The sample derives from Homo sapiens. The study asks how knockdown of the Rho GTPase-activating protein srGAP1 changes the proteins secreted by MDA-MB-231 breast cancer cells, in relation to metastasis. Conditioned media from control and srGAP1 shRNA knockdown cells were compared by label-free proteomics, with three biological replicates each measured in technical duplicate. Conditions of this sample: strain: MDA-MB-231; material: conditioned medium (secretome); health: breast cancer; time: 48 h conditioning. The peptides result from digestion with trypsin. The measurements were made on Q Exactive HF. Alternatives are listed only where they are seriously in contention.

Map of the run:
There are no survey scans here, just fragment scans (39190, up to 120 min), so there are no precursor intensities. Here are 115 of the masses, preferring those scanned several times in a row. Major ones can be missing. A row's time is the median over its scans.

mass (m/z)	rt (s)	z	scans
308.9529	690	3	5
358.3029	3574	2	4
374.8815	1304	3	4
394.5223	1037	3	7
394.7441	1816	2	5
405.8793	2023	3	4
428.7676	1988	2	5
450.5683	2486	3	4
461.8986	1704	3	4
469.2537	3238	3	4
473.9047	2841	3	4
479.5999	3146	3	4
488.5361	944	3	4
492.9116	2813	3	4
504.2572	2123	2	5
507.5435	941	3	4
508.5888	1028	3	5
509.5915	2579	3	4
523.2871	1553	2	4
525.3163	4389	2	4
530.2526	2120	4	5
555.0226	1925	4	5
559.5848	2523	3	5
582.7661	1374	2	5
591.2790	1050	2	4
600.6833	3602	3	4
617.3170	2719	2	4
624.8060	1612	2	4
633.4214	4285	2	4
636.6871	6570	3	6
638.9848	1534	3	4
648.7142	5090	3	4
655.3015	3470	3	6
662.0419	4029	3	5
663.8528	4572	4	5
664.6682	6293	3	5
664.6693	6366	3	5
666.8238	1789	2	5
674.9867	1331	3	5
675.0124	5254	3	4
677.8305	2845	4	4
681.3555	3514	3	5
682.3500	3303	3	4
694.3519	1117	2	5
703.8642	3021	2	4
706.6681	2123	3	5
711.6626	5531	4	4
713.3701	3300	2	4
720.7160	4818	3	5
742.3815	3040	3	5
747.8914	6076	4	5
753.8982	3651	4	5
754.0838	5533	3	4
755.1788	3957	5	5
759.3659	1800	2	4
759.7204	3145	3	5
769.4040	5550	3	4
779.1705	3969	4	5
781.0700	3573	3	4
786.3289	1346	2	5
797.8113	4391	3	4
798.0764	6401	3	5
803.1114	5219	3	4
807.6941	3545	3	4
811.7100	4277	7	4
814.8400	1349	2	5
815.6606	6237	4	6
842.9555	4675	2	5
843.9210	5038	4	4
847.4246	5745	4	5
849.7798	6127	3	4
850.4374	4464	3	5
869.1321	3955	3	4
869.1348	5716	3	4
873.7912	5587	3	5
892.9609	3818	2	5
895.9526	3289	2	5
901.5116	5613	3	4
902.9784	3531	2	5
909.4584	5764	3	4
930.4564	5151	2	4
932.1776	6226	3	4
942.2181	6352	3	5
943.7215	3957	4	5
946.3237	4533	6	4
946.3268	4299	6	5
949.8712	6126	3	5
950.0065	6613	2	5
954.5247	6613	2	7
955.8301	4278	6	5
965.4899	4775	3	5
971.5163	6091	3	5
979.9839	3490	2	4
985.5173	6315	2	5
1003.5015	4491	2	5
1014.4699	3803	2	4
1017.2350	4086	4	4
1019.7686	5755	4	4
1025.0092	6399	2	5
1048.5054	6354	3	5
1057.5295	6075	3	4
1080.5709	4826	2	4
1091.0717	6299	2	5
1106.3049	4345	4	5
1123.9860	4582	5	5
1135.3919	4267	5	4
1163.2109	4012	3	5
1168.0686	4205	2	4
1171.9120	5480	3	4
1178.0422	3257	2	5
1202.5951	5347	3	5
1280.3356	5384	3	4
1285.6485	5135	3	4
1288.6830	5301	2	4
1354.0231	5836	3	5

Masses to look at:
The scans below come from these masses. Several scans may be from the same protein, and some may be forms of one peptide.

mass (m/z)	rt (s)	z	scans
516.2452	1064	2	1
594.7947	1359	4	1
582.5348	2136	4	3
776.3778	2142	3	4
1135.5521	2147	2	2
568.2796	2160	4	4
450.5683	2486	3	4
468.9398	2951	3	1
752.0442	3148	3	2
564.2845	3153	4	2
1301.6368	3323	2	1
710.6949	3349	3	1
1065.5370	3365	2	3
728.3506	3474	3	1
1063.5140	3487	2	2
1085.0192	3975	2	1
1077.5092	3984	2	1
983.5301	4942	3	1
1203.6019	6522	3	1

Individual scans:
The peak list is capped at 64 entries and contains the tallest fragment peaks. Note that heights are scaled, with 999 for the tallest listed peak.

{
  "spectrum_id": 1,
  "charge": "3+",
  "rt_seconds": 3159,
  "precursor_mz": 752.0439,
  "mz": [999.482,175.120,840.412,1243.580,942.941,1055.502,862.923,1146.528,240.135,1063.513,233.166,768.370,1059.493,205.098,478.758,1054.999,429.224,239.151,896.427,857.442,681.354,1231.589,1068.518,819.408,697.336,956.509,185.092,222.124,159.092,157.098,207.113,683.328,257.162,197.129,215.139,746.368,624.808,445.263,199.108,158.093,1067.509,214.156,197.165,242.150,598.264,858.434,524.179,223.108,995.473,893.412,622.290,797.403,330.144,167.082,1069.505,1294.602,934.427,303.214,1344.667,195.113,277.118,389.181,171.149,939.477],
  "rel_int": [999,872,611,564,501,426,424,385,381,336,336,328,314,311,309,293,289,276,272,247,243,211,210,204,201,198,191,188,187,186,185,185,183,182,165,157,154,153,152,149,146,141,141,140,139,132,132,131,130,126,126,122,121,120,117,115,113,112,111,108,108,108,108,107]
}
Putative peptide: KQLC(cam)SFEIYEVPWENRR
Match probability: 99%
Close rivals: none found
Protein: Cystatin-SN (CST1, P01037)
Fragment ions:
999.482	y15 2+
175.120	y1
840.412	y6-NH3
942.941	y14 2+
1055.502	y16-NH3 2+ isotope
862.923	y13 2+
240.135	b2-NH3
1063.513	y16 2+
478.758	y7 2+
1054.999	y16-NH3 2+
429.224	y6 2+
239.151	b2-H2O
896.427	b14-H2O 2+
857.442	y6
681.354	y10 2+
1231.589	y9-NH3
1068.518	y8-NH3
819.408	y12 2+
956.509	y7
159.092	imm W
683.328	PWENR internal
257.162	b2
197.129	VP internal
746.368	precursor-NH3 3+
624.808	y9 2+
445.263	y3
158.093	y1-NH3
214.156	QL-CO internal
242.150	QL internal
524.179	C(cam)SFE internal
893.412	b7
934.427	y14-NH3 2+
1344.667	y10-NH3
277.118	FE internal
939.477	y7-NH3
Probable co-eluting peptide: FLPSYQAVEYMR, 2+, precursor 752.37. Ions: y4 598.264, y5 697.336, y6 768.370, y8 1059.493, y9 1146.528, y10 1243.580

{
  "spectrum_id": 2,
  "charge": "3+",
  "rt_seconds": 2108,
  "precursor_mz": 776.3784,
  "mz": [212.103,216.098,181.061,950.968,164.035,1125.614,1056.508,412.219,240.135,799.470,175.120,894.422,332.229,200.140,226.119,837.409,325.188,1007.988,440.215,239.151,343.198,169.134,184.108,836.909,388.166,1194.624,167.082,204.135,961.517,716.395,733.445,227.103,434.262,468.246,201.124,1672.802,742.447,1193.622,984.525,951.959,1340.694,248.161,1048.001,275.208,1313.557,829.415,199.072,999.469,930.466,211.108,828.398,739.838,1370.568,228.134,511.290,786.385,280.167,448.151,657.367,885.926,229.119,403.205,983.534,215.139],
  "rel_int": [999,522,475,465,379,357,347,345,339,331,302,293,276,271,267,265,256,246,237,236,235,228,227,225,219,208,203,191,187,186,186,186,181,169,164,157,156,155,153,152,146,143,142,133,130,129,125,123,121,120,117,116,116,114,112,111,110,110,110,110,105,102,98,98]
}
Putative peptide: SQPNLDTC(cam)AFHEQPELQKK(cam)
Match probability: 30%
Close rivals: SQPNLDTC(cam)AFH(cam)EQPELQKK 25%; SQPNLDTC(cam)AFHEQPELQK(cam)K 5%; SQPNLDTC(cam)AFHE(cam)QPELQKK 5%
Protein: Cystatin-SN (CST1, P01037) (or a close relative), if the peptide is right
Fragment ions under the best match:
216.098	b2
950.968	y15 2+
1056.508	y17 2+
799.470	y6
894.422	y14 2+
332.229	y2
837.409	y13 2+ isotope
325.188	PNL internal
1007.988	y16 2+
440.215	PNLD internal
343.198	y5-NH3 2+
836.909	y13 2+
1194.624	y9 isotope
204.135	y1
468.246	QPEL internal
1672.802	y13
1193.622	y9
1340.694	y10
1048.001	y17-NH3 2+
199.072	b2-NH3
999.469	y16-NH3 2+
828.398	y13-NH3 2+
786.385	y12 2+
448.151	DTC(cam)A internal

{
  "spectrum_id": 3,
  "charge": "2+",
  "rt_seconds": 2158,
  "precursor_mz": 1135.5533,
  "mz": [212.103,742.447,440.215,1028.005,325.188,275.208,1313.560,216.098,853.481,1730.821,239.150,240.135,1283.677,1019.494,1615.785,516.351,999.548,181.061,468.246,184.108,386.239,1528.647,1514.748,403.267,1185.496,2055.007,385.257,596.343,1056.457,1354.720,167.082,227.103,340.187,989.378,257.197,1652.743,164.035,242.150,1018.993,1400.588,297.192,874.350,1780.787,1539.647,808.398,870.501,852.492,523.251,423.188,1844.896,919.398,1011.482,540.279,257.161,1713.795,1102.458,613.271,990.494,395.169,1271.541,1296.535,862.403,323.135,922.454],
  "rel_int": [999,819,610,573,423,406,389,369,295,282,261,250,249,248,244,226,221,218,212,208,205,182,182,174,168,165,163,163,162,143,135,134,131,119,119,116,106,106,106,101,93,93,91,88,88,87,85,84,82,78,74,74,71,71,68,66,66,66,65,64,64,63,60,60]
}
Putative peptide: SQPNLDTC(cam)AFHEQPELQKK
Match probability: 99%
Close rivals: none found
Protein: Cystatin-SN (CST1, P01037) (or a close relative)
Fragment ions:
212.103	PN internal
742.447	y6
440.215	PNLD internal
1028.005	y17 2+
325.188	PNL internal
275.208	y2
216.098	b2
853.481	y7-NH3
1730.821	y14
1283.677	y10
1019.494	y17-NH3 2+
1615.785	y13
516.351	y4
999.548	y8
468.246	QPEL internal
184.108	PN-CO internal
386.239	y3-NH3
1528.647	b13
1514.748	y12
403.267	y3
2055.007	y17
385.257	y3-H2O
596.343	PELQK internal
1354.720	y11
227.103	PE internal
340.187	PEL internal
257.197	y2-H2O
242.150	LQ internal
1018.993	y17-H2O 2+
1400.588	b12
808.398	y13 2+
870.501	y7
852.492	y7-H2O
523.251	b5-NH3
540.279	b5
257.161	QK internal
1713.795	y14-NH3
395.169	HEQ internal
1271.541	b11
922.454	y15 2+

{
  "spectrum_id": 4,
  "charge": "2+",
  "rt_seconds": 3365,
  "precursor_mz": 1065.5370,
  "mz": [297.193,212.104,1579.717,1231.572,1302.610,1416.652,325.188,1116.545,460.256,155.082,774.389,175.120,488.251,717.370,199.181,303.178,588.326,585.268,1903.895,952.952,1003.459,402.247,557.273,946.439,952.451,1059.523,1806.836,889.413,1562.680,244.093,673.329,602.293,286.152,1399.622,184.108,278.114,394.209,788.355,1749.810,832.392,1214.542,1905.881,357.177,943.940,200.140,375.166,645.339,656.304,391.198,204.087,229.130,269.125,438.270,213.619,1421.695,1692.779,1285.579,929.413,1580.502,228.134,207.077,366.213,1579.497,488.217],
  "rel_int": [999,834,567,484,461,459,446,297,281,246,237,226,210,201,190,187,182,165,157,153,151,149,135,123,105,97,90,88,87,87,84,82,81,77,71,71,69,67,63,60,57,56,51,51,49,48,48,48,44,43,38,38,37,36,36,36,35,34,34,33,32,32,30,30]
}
Putative peptide: IIPGGIYNAD(cam)LNDEWVQR
Match probability: 55%
Close rivals: IIPGGIYNADLNDE(cam)WVQR 10%; IIPGGIYNADLND(cam)EWVQR 5%
Protein: Cystatin-SN (CST1, P01037), if the peptide is right
Fragment ions under the best match:
212.104	PGG internal
1579.717	y12
1231.572	y9
1302.610	y10
1416.652	y11
325.188	IPGG internal
155.082	PG internal
175.120	y1
488.251	PGGIY internal
717.370	y5
199.181	a2
303.178	y2
588.326	y4
1903.895	y16
952.952	y16 2+ isotope
402.247	y3
946.439	y7
952.451	y16 2+
1059.523	y8
1806.836	y15
1562.680	y12-NH3
244.093	AD(cam) internal
602.293	PGGIYN internal
286.152	y2-NH3
1399.622	y11-NH3
278.114	YN internal
1749.810	y14
832.392	y6
1214.542	y9-NH3
357.177	AD(cam)L internal
943.940	y16-NH3 2+
200.140	LN-CO internal
391.198	IYN internal
438.270	b5
1285.579	y10-NH3
929.413	y7-NH3
228.134	LN internal

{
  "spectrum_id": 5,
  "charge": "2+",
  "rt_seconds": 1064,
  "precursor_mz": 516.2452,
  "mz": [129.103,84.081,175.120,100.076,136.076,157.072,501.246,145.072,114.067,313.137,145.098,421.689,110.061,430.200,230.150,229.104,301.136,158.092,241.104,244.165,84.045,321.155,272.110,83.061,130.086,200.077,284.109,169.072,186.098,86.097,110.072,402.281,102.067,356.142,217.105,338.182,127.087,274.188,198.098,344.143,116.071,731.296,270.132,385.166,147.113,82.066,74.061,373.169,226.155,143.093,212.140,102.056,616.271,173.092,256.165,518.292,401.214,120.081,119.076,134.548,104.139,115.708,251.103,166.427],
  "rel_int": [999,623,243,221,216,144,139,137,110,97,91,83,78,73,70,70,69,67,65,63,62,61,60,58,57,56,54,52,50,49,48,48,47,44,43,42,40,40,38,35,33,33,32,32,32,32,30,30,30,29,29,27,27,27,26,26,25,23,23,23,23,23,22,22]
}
Putative peptide: ATKDDYYR
Match probability: 99%
Close rivals: none found
Protein: Cystatin-SN (CST1, P01037)
Fragment ions:
84.081	imm K-NH3
175.120	y1
136.076	imm Y
501.246	y3
145.098	a2
421.689	y6-NH3 2+
430.200	y6 2+
158.092	y1-NH3
321.155	y2-NH3
338.182	y2
731.296	y5
74.061	imm T
616.271	y4
173.092	b2

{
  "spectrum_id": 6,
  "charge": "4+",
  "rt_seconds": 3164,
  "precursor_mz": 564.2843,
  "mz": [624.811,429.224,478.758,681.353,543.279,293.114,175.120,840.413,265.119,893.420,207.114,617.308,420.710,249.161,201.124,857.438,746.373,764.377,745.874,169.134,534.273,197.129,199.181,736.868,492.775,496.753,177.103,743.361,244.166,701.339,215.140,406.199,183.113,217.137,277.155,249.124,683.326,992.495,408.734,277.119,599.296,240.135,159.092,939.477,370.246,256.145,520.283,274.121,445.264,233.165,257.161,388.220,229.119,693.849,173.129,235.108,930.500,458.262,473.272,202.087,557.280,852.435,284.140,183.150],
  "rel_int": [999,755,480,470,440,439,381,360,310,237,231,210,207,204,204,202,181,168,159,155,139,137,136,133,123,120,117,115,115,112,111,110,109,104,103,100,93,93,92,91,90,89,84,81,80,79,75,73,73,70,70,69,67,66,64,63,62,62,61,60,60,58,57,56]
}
Same neutral mass as scan 1, at another charge and at about the same time. Recurring here: scan 1's b7, y1, y3, y6, y6 2+, y7 2+, y9 2+ and y10 2+.
Putative peptide: KQLC(cam)SFEIYEVPWENRR
Match probability: 99%
Close rivals: none found
Protein: Cystatin-SN (CST1, P01037)
Fragment ions:
624.811	y9 2+
429.224	y6 2+
478.758	y7 2+
681.353	y10 2+
543.279	y8 2+
293.114	YE internal
175.120	y1
840.413	y6-NH3
265.119	YE-CO internal
893.420	b7
207.114	SF-CO internal
617.308	b5
420.710	y6-NH3 2+
249.161	IY-CO internal
201.124	EV-CO internal
857.438	y6
746.373	b6-H2O
764.377	b6
745.874	y11 2+
169.134	VP-CO internal
534.273	y8-H2O 2+
197.129	VP internal
736.868	y11-H2O 2+
743.361	y5-NH3
406.199	EIY internal
277.155	IY internal
249.124	FE-CO internal
683.326	PWENR internal
277.119	FE internal
599.296	b5-H2O
240.135	b2-NH3
159.092	imm W
939.477	y7-NH3
370.246	b3
256.145	PW-CO internal
274.121	LC(cam) internal
445.264	y3
257.161	b2
229.119	EV internal
235.108	SF internal
557.280	y4-NH3
284.140	PW internal

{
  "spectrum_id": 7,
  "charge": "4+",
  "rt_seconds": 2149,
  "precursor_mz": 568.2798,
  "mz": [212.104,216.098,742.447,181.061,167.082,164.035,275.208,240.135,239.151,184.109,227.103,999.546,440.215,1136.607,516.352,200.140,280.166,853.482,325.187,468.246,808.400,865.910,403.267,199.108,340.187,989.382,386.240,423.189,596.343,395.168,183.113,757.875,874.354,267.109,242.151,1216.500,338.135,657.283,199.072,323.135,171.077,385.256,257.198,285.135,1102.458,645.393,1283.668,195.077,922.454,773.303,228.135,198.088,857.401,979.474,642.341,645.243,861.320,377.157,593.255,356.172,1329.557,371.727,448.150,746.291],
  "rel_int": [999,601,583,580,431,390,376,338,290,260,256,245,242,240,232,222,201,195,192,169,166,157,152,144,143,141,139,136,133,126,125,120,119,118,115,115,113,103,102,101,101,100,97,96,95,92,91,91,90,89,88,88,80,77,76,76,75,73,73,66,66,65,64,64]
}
The same neutral mass as scan 3, at another charge and at about the same time. Recurring here: scan 3's y2, y3, y4, y6, y8, y10, y13 2+ and y15 2+.
Putative peptide: SQPNLDTC(cam)AFHEQPELQKK
Match probability: 99%
Close rivals: none found
Protein: Cystatin-SN (CST1, P01037) (or a close relative)
Fragment ions:
216.098	b2
742.447	y6
275.208	y2
999.546	y8
440.215	PNLD internal
1136.607	y9
516.352	y4
853.482	y7-NH3
325.187	PNL internal
468.246	QPEL internal
808.400	y13 2+
865.910	y14 2+
403.267	y3
340.187	PEL internal
386.240	y3-NH3
596.343	PELQK internal
395.168	HEQ internal
757.875	y12 2+
199.072	b2-NH3
385.256	y3-H2O
257.198	y2-H2O
645.393	y5
1283.668	y10
922.454	y15 2+
198.088	b2-H2O
857.401	y14-NH3 2+
979.474	y16 2+
642.341	y10 2+
377.157	HEQ-H2O internal
356.172	AFH internal
371.727	y6 2+
448.150	DTC(cam)A internal

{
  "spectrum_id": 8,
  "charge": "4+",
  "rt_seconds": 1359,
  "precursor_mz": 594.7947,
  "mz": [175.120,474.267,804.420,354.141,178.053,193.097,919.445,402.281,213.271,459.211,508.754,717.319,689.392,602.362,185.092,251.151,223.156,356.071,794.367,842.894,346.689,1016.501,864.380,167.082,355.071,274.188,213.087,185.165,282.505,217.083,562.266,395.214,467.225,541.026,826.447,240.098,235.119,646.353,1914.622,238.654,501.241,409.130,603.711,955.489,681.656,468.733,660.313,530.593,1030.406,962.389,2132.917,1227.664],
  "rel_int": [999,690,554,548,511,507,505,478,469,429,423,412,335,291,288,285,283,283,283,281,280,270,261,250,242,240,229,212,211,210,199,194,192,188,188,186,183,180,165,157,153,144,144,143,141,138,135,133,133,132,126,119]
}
Putative peptide: SEHLKPPPGNC(cam)GFEHSKPTTR
Match probability: 99%
Close rivals: none found
Protein: Disintegrin and metalloproteinase domain-containing protein 19 (ADAM19, Q9H013)
Fragment ions:
175.120	y1
474.267	y4
354.141	b3
689.392	y6
602.362	y5
794.367	y14 2+
842.894	y15 2+
346.689	b6 2+
217.083	b2
562.266	y15 3+
395.214	b7 2+
467.225	b4
826.447	y7
955.489	y8
660.313	y11 2+

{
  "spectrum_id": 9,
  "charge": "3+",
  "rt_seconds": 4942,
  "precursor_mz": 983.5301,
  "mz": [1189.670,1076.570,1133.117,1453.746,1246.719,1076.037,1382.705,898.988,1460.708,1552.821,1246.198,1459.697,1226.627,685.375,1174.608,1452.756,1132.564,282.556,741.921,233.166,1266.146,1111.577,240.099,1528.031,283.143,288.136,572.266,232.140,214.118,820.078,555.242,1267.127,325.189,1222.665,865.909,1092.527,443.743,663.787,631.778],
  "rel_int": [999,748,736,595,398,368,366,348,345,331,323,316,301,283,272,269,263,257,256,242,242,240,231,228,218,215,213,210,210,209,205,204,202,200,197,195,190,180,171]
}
Putative peptide: unidentified

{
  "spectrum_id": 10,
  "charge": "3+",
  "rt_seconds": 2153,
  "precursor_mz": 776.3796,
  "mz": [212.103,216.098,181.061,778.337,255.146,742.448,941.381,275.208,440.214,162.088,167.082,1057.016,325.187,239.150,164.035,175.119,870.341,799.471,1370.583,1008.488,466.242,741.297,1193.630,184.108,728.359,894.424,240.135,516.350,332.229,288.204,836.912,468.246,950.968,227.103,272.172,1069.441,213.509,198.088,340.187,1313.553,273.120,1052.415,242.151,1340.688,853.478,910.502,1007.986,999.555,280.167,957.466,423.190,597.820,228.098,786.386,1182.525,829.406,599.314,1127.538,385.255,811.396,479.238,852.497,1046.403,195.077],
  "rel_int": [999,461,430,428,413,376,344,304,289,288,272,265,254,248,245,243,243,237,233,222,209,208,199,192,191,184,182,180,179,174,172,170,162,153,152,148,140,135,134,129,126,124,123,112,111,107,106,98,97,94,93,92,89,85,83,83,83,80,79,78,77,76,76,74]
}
Compared with scan 3, this peptide measures about 57.02 Da heavier. Shared peaks include that scan's b2, y2, y4, y6 and y8. Shifted by that mass, divided by the ion's charge: that scan's y10 to 1340.688, y13 2+ to 836.912, y15 2+ to 950.968.
Putative peptide: SQPNLDTC(cam)AFH(cam)EQPELQKK
Match probability: 90%
Close rivals: none found
Protein: Cystatin-SN (CST1, P01037) (or a close relative)
Fragment ions:
216.098	b2
742.448	y6
275.208	y2
440.214	PNLD internal
325.187	PNL internal
1008.488	y16 2+ isotope
1193.630	y9
894.424	y14 2+
516.350	y4
836.912	y13 2+
468.246	QPEL internal
950.968	y15 2+
198.088	b2-H2O
340.187	PEL internal
1340.688	y10
853.478	y7-NH3
1007.986	y16 2+
999.555	y8
786.386	y12 2+
385.255	y3-H2O
852.497	y7-H2O

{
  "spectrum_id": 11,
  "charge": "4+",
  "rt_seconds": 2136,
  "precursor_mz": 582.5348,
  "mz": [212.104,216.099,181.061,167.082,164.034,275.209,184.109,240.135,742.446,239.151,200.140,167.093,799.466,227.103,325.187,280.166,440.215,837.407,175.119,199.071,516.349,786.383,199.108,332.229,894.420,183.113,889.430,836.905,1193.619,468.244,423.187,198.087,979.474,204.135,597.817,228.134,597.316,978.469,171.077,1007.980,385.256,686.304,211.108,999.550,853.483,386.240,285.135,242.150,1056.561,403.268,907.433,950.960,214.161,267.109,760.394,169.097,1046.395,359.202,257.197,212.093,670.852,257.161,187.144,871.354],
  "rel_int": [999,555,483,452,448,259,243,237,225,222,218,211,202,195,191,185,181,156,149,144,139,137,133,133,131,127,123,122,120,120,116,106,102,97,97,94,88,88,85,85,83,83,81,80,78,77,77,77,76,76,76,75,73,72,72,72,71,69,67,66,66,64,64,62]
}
Same neutral mass as scan 10, in a different charge state and at about the same time. Recurring here: that scan's y6, y8, y9, y12 2+, y13 2+, y14 2+, y15 2+ and y16 2+.
Putative peptide: SQPNLDTC(cam)AFH(cam)EQPELQKK
Match probability: 55%
Close rivals: SQPNLDTC(cam)AFHE(cam)QPELQKK 15%
Protein: Cystatin-SN (CST1, P01037) (or a close relative), if the peptide is right
Fragment ions under the best match:
216.099	b2
275.209	y2
742.446	y6
325.187	PNL internal
440.215	PNLD internal
837.407	y13 2+ isotope
199.071	b2-NH3
516.349	y4
786.383	y12 2+
894.420	y14 2+
836.905	y13 2+
1193.619	y9
468.244	QPEL internal
198.087	b2-H2O
597.817	y9 2+ isotope
597.316	y9 2+
1007.980	y16 2+
385.256	y3-H2O
999.550	y8
853.483	y7-NH3
386.240	y3-NH3
403.268	y3
950.960	y15 2+
257.197	y2-H2O
670.852	y10 2+

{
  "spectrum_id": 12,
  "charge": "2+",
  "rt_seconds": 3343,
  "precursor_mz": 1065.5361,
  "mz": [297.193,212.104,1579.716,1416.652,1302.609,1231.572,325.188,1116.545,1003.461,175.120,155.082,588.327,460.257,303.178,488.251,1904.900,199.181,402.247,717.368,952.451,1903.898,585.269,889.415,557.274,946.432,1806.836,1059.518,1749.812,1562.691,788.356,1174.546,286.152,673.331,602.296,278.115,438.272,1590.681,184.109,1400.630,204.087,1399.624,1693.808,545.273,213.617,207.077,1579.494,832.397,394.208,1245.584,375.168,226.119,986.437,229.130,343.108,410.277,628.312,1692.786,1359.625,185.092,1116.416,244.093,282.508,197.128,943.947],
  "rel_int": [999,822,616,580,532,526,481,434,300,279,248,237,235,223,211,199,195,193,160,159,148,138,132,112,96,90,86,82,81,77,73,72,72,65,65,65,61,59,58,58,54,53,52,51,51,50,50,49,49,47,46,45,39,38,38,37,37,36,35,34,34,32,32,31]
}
Putative peptide: IIPGGIYNADLND(cam)EWVQR
Match probability: 70%
Close rivals: none found
Protein: Cystatin-SN (CST1, P01037), if the peptide is right
Fragment ions:
212.104	PGG internal
1579.716	y12
1416.652	y11
1302.609	y10
1231.572	y9
325.188	IPGG internal
1116.545	y8
1003.461	y7
175.120	y1
155.082	PG internal
588.327	y4
303.178	y2
488.251	PGGIY internal
1904.900	y16 isotope
199.181	a2
402.247	y3
717.368	y5
952.451	y16 2+
1903.898	y16
889.415	y6
1806.836	y15
1749.812	y14
1562.691	y12-NH3
286.152	y2-NH3
602.296	PGGIYN internal
278.115	YN internal
438.272	b5
1400.630	y11-NH3 isotope
1399.624	y11-NH3
986.437	y7-NH3
410.277	a5
1692.786	y13
943.947	y16-NH3 2+

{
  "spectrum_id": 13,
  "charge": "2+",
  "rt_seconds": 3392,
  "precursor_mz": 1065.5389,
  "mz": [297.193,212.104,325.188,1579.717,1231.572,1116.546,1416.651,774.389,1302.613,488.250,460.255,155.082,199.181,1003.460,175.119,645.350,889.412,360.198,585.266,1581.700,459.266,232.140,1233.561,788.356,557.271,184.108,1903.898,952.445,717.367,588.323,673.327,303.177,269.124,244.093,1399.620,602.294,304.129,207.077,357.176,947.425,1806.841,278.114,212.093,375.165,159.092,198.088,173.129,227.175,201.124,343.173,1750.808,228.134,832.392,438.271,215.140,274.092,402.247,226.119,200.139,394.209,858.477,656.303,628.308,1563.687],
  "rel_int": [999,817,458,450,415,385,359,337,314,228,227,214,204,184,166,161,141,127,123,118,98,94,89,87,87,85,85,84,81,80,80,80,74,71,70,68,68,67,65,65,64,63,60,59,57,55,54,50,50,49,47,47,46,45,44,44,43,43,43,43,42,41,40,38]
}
Putative peptide: IIPGGIYNADLNDE(cam)WVQR
Match probability: 20%
Close rivals: IIPGGIYNADLND(cam)EWVQR 5%
Protein: Cystatin-SN (CST1, P01037), if the peptide is right
Fragment ions under the best match:
212.104	PGG internal
325.188	IPGG internal
1579.717	y12
1231.572	y9
1116.546	y8
1416.651	y11
774.389	y5
1302.613	y10
488.250	PGGIY internal
199.181	a2
1003.460	y7
175.119	y1
889.412	y6
1903.898	y16
952.445	y16 2+
588.323	y4
303.177	y2
1399.620	y11-NH3
602.294	PGGIYN internal
1806.841	y15
159.092	imm W
227.175	b2
228.134	GGI internal
438.271	b5
402.247	y3

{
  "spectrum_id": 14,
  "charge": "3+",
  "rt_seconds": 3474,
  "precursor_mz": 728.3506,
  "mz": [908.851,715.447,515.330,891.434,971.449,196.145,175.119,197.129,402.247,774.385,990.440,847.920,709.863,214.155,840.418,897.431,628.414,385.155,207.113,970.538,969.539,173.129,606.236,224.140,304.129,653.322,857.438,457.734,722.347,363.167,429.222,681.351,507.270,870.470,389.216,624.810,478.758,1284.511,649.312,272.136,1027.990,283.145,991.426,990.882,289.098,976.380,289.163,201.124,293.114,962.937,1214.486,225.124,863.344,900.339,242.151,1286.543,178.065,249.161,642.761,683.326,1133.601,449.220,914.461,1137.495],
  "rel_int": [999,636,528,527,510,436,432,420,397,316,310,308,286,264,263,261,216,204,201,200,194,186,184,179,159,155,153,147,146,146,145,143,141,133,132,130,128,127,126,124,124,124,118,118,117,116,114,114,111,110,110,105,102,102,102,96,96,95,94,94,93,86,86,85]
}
Putative peptide: QLC(cam)SFEIYEVPWE(cam)NRR
Match probability: 30%
Close rivals: QLC(cam)SFEIYE(cam)VPWENRR 20%; QLC(cam)SFE(cam)IYEVPWENRR 20%
Protein: Cystatin-SN (CST1, P01037), if the peptide is right
Fragment ions under the best match:
891.434	y13 2+
971.449	y14 2+
175.119	y1
774.385	y11 2+
847.920	y12 2+
709.863	y10 2+
214.155	a2
897.431	y6-NH3
385.155	b3-NH3
224.140	b2-H2O
653.322	y9 2+
457.734	y6 2+
722.347	precursor-H2O 3+
507.270	y7 2+
1027.990	y15 2+
962.937	y14-NH3 2+
225.124	b2-NH3
242.151	b2
449.220	y6-NH3 2+
914.461	y6

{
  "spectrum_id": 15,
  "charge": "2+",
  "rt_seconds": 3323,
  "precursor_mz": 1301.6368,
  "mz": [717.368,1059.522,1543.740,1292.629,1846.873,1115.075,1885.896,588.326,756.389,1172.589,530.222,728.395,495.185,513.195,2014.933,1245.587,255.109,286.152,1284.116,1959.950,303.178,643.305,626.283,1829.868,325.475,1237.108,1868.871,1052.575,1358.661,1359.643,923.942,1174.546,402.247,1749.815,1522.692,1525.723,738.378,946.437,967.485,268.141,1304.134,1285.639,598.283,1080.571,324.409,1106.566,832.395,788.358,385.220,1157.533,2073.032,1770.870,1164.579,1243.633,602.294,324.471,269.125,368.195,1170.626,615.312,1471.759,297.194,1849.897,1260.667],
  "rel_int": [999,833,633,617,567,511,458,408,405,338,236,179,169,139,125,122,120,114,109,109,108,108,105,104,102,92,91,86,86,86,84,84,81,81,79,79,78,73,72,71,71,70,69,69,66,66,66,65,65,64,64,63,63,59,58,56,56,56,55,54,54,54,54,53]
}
Putative peptide: EEDRIIPGGIYNADLNDEWVQR
Match probability: 99%
Close rivals: none found
Protein: Cystatin-SN (CST1, P01037)
Fragment ions:
717.368	y5
1059.522	y8
1543.740	b14
1292.629	precursor-H2O 2+
1846.873	y16
1115.075	y19 2+
1885.896	b17
588.326	y4
756.389	b6
1172.589	y20 2+
530.222	b4
728.395	a6
513.195	b4-NH3
2014.933	b18
1245.587	y10
286.152	y2-NH3
1959.950	y17
303.178	y2
643.305	b5
626.283	b5-NH3
1237.108	y21 2+
1868.871	b17-NH3
1052.575	a10
923.942	y16 2+
1174.546	y9
402.247	y3
1749.815	y15
1522.692	y12
1525.723	b14-H2O
738.378	b6-H2O
946.437	y7
967.485	b9
1080.571	b10
1106.566	y19-NH3 2+
832.395	y6
385.220	y3-NH3
1157.533	y9-NH3
2073.032	y18
1770.870	b16
1243.633	b11
602.294	PGGIYN internal
615.312	a5

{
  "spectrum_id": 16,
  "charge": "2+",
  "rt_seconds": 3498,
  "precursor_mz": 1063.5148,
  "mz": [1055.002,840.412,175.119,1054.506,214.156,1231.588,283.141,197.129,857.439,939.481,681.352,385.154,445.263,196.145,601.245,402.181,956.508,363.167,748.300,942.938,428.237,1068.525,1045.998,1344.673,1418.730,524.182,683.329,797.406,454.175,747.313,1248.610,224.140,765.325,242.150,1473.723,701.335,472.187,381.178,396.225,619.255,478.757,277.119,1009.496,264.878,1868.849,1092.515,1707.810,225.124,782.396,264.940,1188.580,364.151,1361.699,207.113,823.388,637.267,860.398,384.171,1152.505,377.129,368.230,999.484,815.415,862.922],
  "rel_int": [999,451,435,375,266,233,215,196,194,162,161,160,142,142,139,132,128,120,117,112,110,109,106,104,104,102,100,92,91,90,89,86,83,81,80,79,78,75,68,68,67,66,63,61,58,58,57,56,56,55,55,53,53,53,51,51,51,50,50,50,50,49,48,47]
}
Against scan 6, the neutral mass is about 128.09 Da lighter. Recurring here: that scan's y1, y3, y6 and y10 2+. Moved by the same mass: that scan's b3 to 242.150 (b2 here), b7 to 765.325 (b6 here).
Putative peptide: QLC(cam)SFEIYEVPWENRR
Match probability: 99%
Close rivals: none found
Protein: Cystatin-SN (CST1, P01037)
Fragment ions:
1055.002	precursor-NH3 2+
840.412	y6-NH3
175.119	y1
1054.506	precursor-H2O 2+
214.156	a2
1231.588	y9-NH3
197.129	VP internal
857.439	y6
939.481	y7-NH3
681.352	y10 2+
385.154	b3-NH3
445.263	y3
402.181	b3
956.508	y7
748.300	b6-NH3
942.938	y14 2+
428.237	y3-NH3
1068.525	y8-NH3
1344.673	y10-NH3
524.182	C(cam)SFE internal
683.329	PWENR internal
747.313	b6-H2O
1248.610	y9
224.140	b2-H2O
765.325	b6
242.150	b2
1473.723	y11-NH3
472.187	b4-NH3
619.255	b5-NH3
277.119	FE internal
1707.810	y13-NH3
225.124	b2-NH3
364.151	SFE internal
1361.699	y10
860.398	b7-H2O
384.171	b3-H2O
1152.505	b9-H2O
999.484	y15 2+
862.922	y13 2+

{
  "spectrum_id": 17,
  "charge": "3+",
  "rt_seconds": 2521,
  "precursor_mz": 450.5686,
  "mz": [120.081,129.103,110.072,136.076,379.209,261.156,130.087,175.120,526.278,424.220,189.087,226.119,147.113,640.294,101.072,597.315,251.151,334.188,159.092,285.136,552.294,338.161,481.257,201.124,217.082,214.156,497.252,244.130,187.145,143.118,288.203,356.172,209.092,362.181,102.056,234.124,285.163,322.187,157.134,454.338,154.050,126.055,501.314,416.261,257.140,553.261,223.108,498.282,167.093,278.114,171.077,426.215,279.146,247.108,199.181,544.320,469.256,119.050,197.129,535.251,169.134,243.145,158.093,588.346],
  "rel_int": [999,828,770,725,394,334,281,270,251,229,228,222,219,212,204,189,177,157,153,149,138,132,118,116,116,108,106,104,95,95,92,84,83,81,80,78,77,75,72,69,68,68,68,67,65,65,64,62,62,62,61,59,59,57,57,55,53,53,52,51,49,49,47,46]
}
Putative peptide: (cam)-ALHFAISEYNK
Match probability: 55%
Close rivals: ALH(cam)FAISEYNK 20%
Protein: Cystatin-SN (CST1, P01037) (or a close relative), if the peptide is right
Fragment ions under the best match:
120.081	imm F
129.103	y1-H2O
110.072	imm H
136.076	imm Y
379.209	b3
261.156	y2
130.087	y1-NH3
526.278	b4
424.220	y3
189.087	SE-CO internal
147.113	y1
640.294	y5
101.072	a1
597.315	b5
251.151	LH internal
285.136	HF internal
201.124	IS internal
217.082	SE internal
214.156	a2
244.130	y2-NH3
356.172	HFA internal
102.056	imm E
257.140	HF-CO internal
553.261	y4
498.282	a4
278.114	YN internal
469.256	LHFA internal
535.251	y4-H2O
243.145	y2-H2O

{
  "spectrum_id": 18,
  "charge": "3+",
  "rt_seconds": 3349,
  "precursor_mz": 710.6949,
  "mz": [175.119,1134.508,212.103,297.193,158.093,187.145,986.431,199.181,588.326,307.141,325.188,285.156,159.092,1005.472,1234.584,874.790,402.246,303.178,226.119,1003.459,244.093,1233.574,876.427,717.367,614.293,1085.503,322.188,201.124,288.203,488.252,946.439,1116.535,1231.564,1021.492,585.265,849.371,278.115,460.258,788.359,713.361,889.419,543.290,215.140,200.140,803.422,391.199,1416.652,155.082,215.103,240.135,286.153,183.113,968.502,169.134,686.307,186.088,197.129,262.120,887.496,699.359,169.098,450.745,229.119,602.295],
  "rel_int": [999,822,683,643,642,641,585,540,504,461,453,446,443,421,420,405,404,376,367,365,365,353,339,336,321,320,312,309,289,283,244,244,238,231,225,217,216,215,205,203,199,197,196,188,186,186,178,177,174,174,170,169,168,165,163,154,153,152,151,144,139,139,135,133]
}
Compared with scan 15, the neutral mass is about 472.20 Da lighter. Shared peaks include that scan's y2, y3, y4 and y5.
Putative peptide: IIPGGIYNADLND(cam)EWVQR
Match probability: 75%
Close rivals: none found
Protein: Cystatin-SN (CST1, P01037), if the peptide is right
Fragment ions:
175.119	y1
212.103	PGG internal
158.093	y1-NH3
986.431	y7-NH3
199.181	a2
588.326	y4
325.188	IPGG internal
159.092	imm W
402.246	y3
303.178	y2
1003.459	y7
717.367	y5
488.252	PGGIY internal
1116.535	y8
1231.564	y9
889.419	y6
391.199	IYN internal
1416.652	y11
286.153	y2-NH3
699.359	y5-H2O
602.295	PGGIYN internal

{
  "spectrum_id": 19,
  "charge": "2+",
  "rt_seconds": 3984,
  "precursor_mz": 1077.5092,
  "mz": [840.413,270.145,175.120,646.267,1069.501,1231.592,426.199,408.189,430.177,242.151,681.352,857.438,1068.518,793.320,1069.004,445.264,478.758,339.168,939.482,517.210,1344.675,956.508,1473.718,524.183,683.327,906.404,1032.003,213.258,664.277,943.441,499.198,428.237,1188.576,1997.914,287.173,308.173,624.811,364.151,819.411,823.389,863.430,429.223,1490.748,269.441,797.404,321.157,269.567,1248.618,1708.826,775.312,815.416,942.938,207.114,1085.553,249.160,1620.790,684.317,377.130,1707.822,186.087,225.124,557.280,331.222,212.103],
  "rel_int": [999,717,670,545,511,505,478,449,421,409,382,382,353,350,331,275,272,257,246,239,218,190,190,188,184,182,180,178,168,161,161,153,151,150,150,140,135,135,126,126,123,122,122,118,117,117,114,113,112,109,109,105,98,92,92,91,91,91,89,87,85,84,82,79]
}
Against scan 16, this peptide measures about 27.99 Da heavier. The peaks in common include scan 16's y1, y3, y6, y7, y9, y10 2+ and y14 2+. Shifted by that mass: scan 16's b2 to 270.145, b3 to 430.177, b6 to 793.320.
Putative peptide: (fo)-QLC(cam)SFEIYEVPWENRR
Match probability: 90%
Close rivals: none found
Protein: Cystatin-SN (CST1, P01037)
Fragment ions:
840.413	y6-NH3
270.145	b2
175.120	y1
646.267	b5-H2O
1069.501	precursor-NH3 2+ isotope
1231.592	y9-NH3
430.177	b3
242.151	a2
681.352	y10 2+
857.438	y6
793.320	b6
1069.004	precursor-NH3 2+
445.264	y3
939.482	y7-NH3
517.210	b4
1344.675	y10-NH3
956.508	y7
1473.718	y11-NH3
524.183	C(cam)SFE internal
683.327	PWENR internal
906.404	b7
664.277	b5
943.441	y14 2+ isotope
499.198	b4-H2O
428.237	y3-NH3
624.811	y9 2+
364.151	SFE internal
819.411	y12 2+
1490.748	y11
1248.618	y9
1708.826	y13-NH3 isotope
775.312	b6-H2O
942.938	y14 2+
1085.553	y8
1620.790	y12-NH3
1707.822	y13-NH3
557.280	y4-NH3
331.222	y2

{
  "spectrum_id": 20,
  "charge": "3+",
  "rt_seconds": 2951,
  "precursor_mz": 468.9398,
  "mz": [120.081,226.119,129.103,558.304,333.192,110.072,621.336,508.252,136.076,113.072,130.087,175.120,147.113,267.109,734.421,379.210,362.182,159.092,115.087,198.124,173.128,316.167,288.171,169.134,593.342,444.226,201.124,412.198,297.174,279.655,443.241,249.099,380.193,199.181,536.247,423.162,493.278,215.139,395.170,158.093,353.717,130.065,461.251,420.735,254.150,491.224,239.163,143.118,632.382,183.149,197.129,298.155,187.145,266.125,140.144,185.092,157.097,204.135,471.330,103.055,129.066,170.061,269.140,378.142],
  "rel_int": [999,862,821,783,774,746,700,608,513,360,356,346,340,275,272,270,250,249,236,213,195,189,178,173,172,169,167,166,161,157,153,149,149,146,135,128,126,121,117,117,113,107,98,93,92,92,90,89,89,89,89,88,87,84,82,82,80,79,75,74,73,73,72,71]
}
Putative peptide: LQHELIIPQWK
Match probability: 99%
Close rivals: none found
Protein: Disintegrin and metalloproteinase domain-containing protein 19 (ADAM19, Q9H013)
Fragment ions:
226.119	PQ internal
129.103	y1-H2O
558.304	y4
333.192	y2
110.072	imm H
621.336	b5
508.252	b4
130.087	y1-NH3
147.113	y1
267.109	HE internal
734.421	b6
379.210	b3
362.182	b3-NH3
159.092	imm W
198.124	PQ-CO internal
316.167	y2-NH3
593.342	a5
444.226	y3-NH3
412.198	PQW internal
279.655	y4 2+
443.241	y3-H2O
249.099	HE-H2O internal
380.193	HEL internal
493.278	HELI internal
395.170	QHE internal
461.251	y3
491.224	b4-NH3
266.125	QH internal

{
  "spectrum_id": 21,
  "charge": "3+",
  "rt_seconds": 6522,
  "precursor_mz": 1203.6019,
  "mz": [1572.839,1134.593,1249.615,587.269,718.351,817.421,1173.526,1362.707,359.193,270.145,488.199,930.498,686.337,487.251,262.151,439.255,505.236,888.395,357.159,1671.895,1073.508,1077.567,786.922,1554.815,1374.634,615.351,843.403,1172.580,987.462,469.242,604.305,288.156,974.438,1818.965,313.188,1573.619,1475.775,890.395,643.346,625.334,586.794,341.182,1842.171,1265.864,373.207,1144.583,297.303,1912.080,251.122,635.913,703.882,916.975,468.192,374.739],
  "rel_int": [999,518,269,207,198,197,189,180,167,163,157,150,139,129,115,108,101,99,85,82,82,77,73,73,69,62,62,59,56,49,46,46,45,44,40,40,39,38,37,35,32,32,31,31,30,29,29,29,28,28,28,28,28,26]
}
Putative peptide: SSLAQPQMMVVSDVADMFVPLLDGFLVNVNESR
Match probability: 99%
Close rivals: none found
Protein: Protein transport protein Sec24C (SEC24C, P53992)
Fragment ions:
1572.839	y14
1134.593	y10
1249.615	y11
587.269	PQMMV internal
718.351	y6
817.421	y7
1362.707	y12
359.193	b4
270.145	b3-H2O
488.199	PQMM internal
930.498	y8
686.337	PQMMVV internal
487.251	b5
262.151	y2
439.255	PLLD internal
505.236	y4
357.159	PQM internal
1671.895	y15
1073.508	b10
1077.567	y9
786.922	y14 2+
1554.815	y14-H2O
1374.634	b13
843.403	b8
1172.580	b11
469.242	b5-H2O
604.305	y5
288.156	b3
974.438	b9
1818.965	y16
313.188	LAQ internal
1475.775	y13
643.346	PLLDGF internal
341.182	b4-H2O
1144.583	a11

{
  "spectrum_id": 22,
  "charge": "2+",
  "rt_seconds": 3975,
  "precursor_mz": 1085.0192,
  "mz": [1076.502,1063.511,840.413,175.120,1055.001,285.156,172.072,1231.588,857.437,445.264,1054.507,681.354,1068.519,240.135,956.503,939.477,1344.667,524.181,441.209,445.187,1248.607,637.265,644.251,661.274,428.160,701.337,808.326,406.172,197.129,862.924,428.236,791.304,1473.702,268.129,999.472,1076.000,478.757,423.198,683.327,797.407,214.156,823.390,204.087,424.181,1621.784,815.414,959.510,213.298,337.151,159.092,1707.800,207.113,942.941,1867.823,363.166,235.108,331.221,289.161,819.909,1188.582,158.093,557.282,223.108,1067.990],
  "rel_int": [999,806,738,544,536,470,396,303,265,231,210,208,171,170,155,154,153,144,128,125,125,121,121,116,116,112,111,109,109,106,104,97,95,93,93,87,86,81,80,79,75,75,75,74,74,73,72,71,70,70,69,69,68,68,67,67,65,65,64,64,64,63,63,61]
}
Relative to scan 16, the neutral mass is about 43.01 Da heavier. The peaks in common include that scan's y3, y6, y7, y9, y10 2+, y13 2+, y14 2+ and y15 2+. Moved by the same mass: that scan's b2 to 285.156, b3 to 445.187, b6 to 808.326.
Putative peptide: (carb)-QLC(cam)SFEIYEVPWENRR
Match probability: 90%
Close rivals: none found
Protein: Cystatin-SN (CST1, P01037)
Fragment ions:
1076.502	precursor-NH3 2+
840.413	y6-NH3
175.120	y1
285.156	b2
172.072	b1
1231.588	y9-NH3
857.437	y6
445.264	y3
681.354	y10 2+
1068.519	y8-NH3
956.503	y7
939.477	y7-NH3
1344.667	y10-NH3
524.181	C(cam)SFE internal
445.187	b3
1248.607	y9
661.274	b5-H2O
428.160	b3-NH3
808.326	b6
197.129	VP internal
862.924	y13 2+
428.236	y3-NH3
791.304	b6-NH3
1473.702	y11-NH3
268.129	b2-NH3
999.472	y15 2+
1076.000	precursor-H2O 2+
683.327	PWENR internal
159.092	imm W
1707.800	y13-NH3
207.113	SF-CO internal
942.941	y14 2+
235.108	SF internal
331.221	y2
158.093	y1-NH3
557.282	y4-NH3

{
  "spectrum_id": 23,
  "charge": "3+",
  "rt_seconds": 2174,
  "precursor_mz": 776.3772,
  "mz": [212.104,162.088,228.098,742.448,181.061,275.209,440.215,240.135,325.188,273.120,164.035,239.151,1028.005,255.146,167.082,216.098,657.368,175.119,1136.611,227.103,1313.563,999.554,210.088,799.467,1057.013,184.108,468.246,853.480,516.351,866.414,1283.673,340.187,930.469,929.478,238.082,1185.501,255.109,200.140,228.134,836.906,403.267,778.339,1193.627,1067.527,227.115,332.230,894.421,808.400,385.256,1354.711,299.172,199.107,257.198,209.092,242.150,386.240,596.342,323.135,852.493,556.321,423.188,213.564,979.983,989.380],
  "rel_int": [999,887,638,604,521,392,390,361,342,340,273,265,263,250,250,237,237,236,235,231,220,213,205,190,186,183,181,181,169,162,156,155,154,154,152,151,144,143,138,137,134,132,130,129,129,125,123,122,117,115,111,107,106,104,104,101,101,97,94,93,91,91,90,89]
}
Same precursor as scan 10 and at about the same time. A modification may sit on another residue here, which would move the fragments between the two sites. Shared peaks include scan 10's y2, y4, y6 and y8.
Putative peptide: (cam)-SQPNLDTC(cam)AFHEQPELQKK
Match probability: 75%
Close rivals: none found
Protein: Cystatin-SN (CST1, P01037) (or a close relative), if the peptide is right
Fragment ions:
742.448	y6
275.209	y2
440.215	PNLD internal
325.188	PNL internal
273.120	b2
1028.005	y17 2+
1136.611	y9
999.554	y8
468.246	QPEL internal
853.480	y7-NH3
516.351	y4
1283.673	y10
340.187	PEL internal
255.109	b2-H2O
403.267	y3
808.400	y13 2+
385.256	y3-H2O
1354.711	y11
257.198	y2-H2O
386.240	y3-NH3
596.342	PELQK internal
852.493	y7-H2O

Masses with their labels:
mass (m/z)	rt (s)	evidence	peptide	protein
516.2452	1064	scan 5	ATKDDYYR	CST1
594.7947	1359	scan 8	SEHLKPPPGNC(cam)GFEHSKPTTR	ADAM19
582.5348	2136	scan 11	SQPNLDTC(cam)AFH(cam)EQPELQKK (uncertain)	CST1 (or a close relative), if the peptide is right
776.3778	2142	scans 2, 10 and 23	SQPNLDTC(cam)AFH(cam)EQPELQKK	CST1 (or a close relative)
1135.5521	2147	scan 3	SQPNLDTC(cam)AFHEQPELQKK	CST1 (or a close relative)
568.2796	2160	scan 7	SQPNLDTC(cam)AFHEQPELQKK	CST1 (or a close relative)
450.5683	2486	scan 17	(cam)-ALHFAISEYNK (uncertain)	CST1 (or a close relative), if the peptide is right
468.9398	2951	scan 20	LQHELIIPQWK	ADAM19
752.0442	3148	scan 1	KQLC(cam)SFEIYEVPWENRR	CST1
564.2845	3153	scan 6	KQLC(cam)SFEIYEVPWENRR	CST1
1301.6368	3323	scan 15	EEDRIIPGGIYNADLNDEWVQR	CST1
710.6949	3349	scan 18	IIPGGIYNADLND(cam)EWVQR (uncertain)	CST1, if the peptide is right
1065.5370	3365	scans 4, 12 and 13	IIPGGIYNADLND(cam)EWVQR (uncertain)	CST1, if the peptide is right
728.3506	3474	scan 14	QLC(cam)SFEIYEVPWE(cam)NRR (only a guess)	CST1, if the peptide is right
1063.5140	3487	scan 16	QLC(cam)SFEIYEVPWENRR	CST1
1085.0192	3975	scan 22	(carb)-QLC(cam)SFEIYEVPWENRR	CST1
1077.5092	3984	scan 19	(fo)-QLC(cam)SFEIYEVPWENRR	CST1
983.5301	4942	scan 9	unlabelled	-
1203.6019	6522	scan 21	SSLAQPQMMVVSDVADMFVPLLDGFLVNVNESR	SEC24C

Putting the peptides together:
- Scans 1, 3, 5, 6, 7, 10, 15, 16, 19 and 22: 5 peptides of Cystatin-SN (CST1, P01037). These scans cover residues 25-46, 58-65 and 97-131 of its 141 residues. 1 of the peptides could also come from a close relative. Scans 2, 4, 11, 12, 13, 14, 17, 18 and 23 may belong here too.
- Scans 8 and 20: 2 peptides of Disintegrin and metalloproteinase domain-containing protein 19 (ADAM19, Q9H013). These scans cover residues 41-51 and 164-184 of its 955 residues.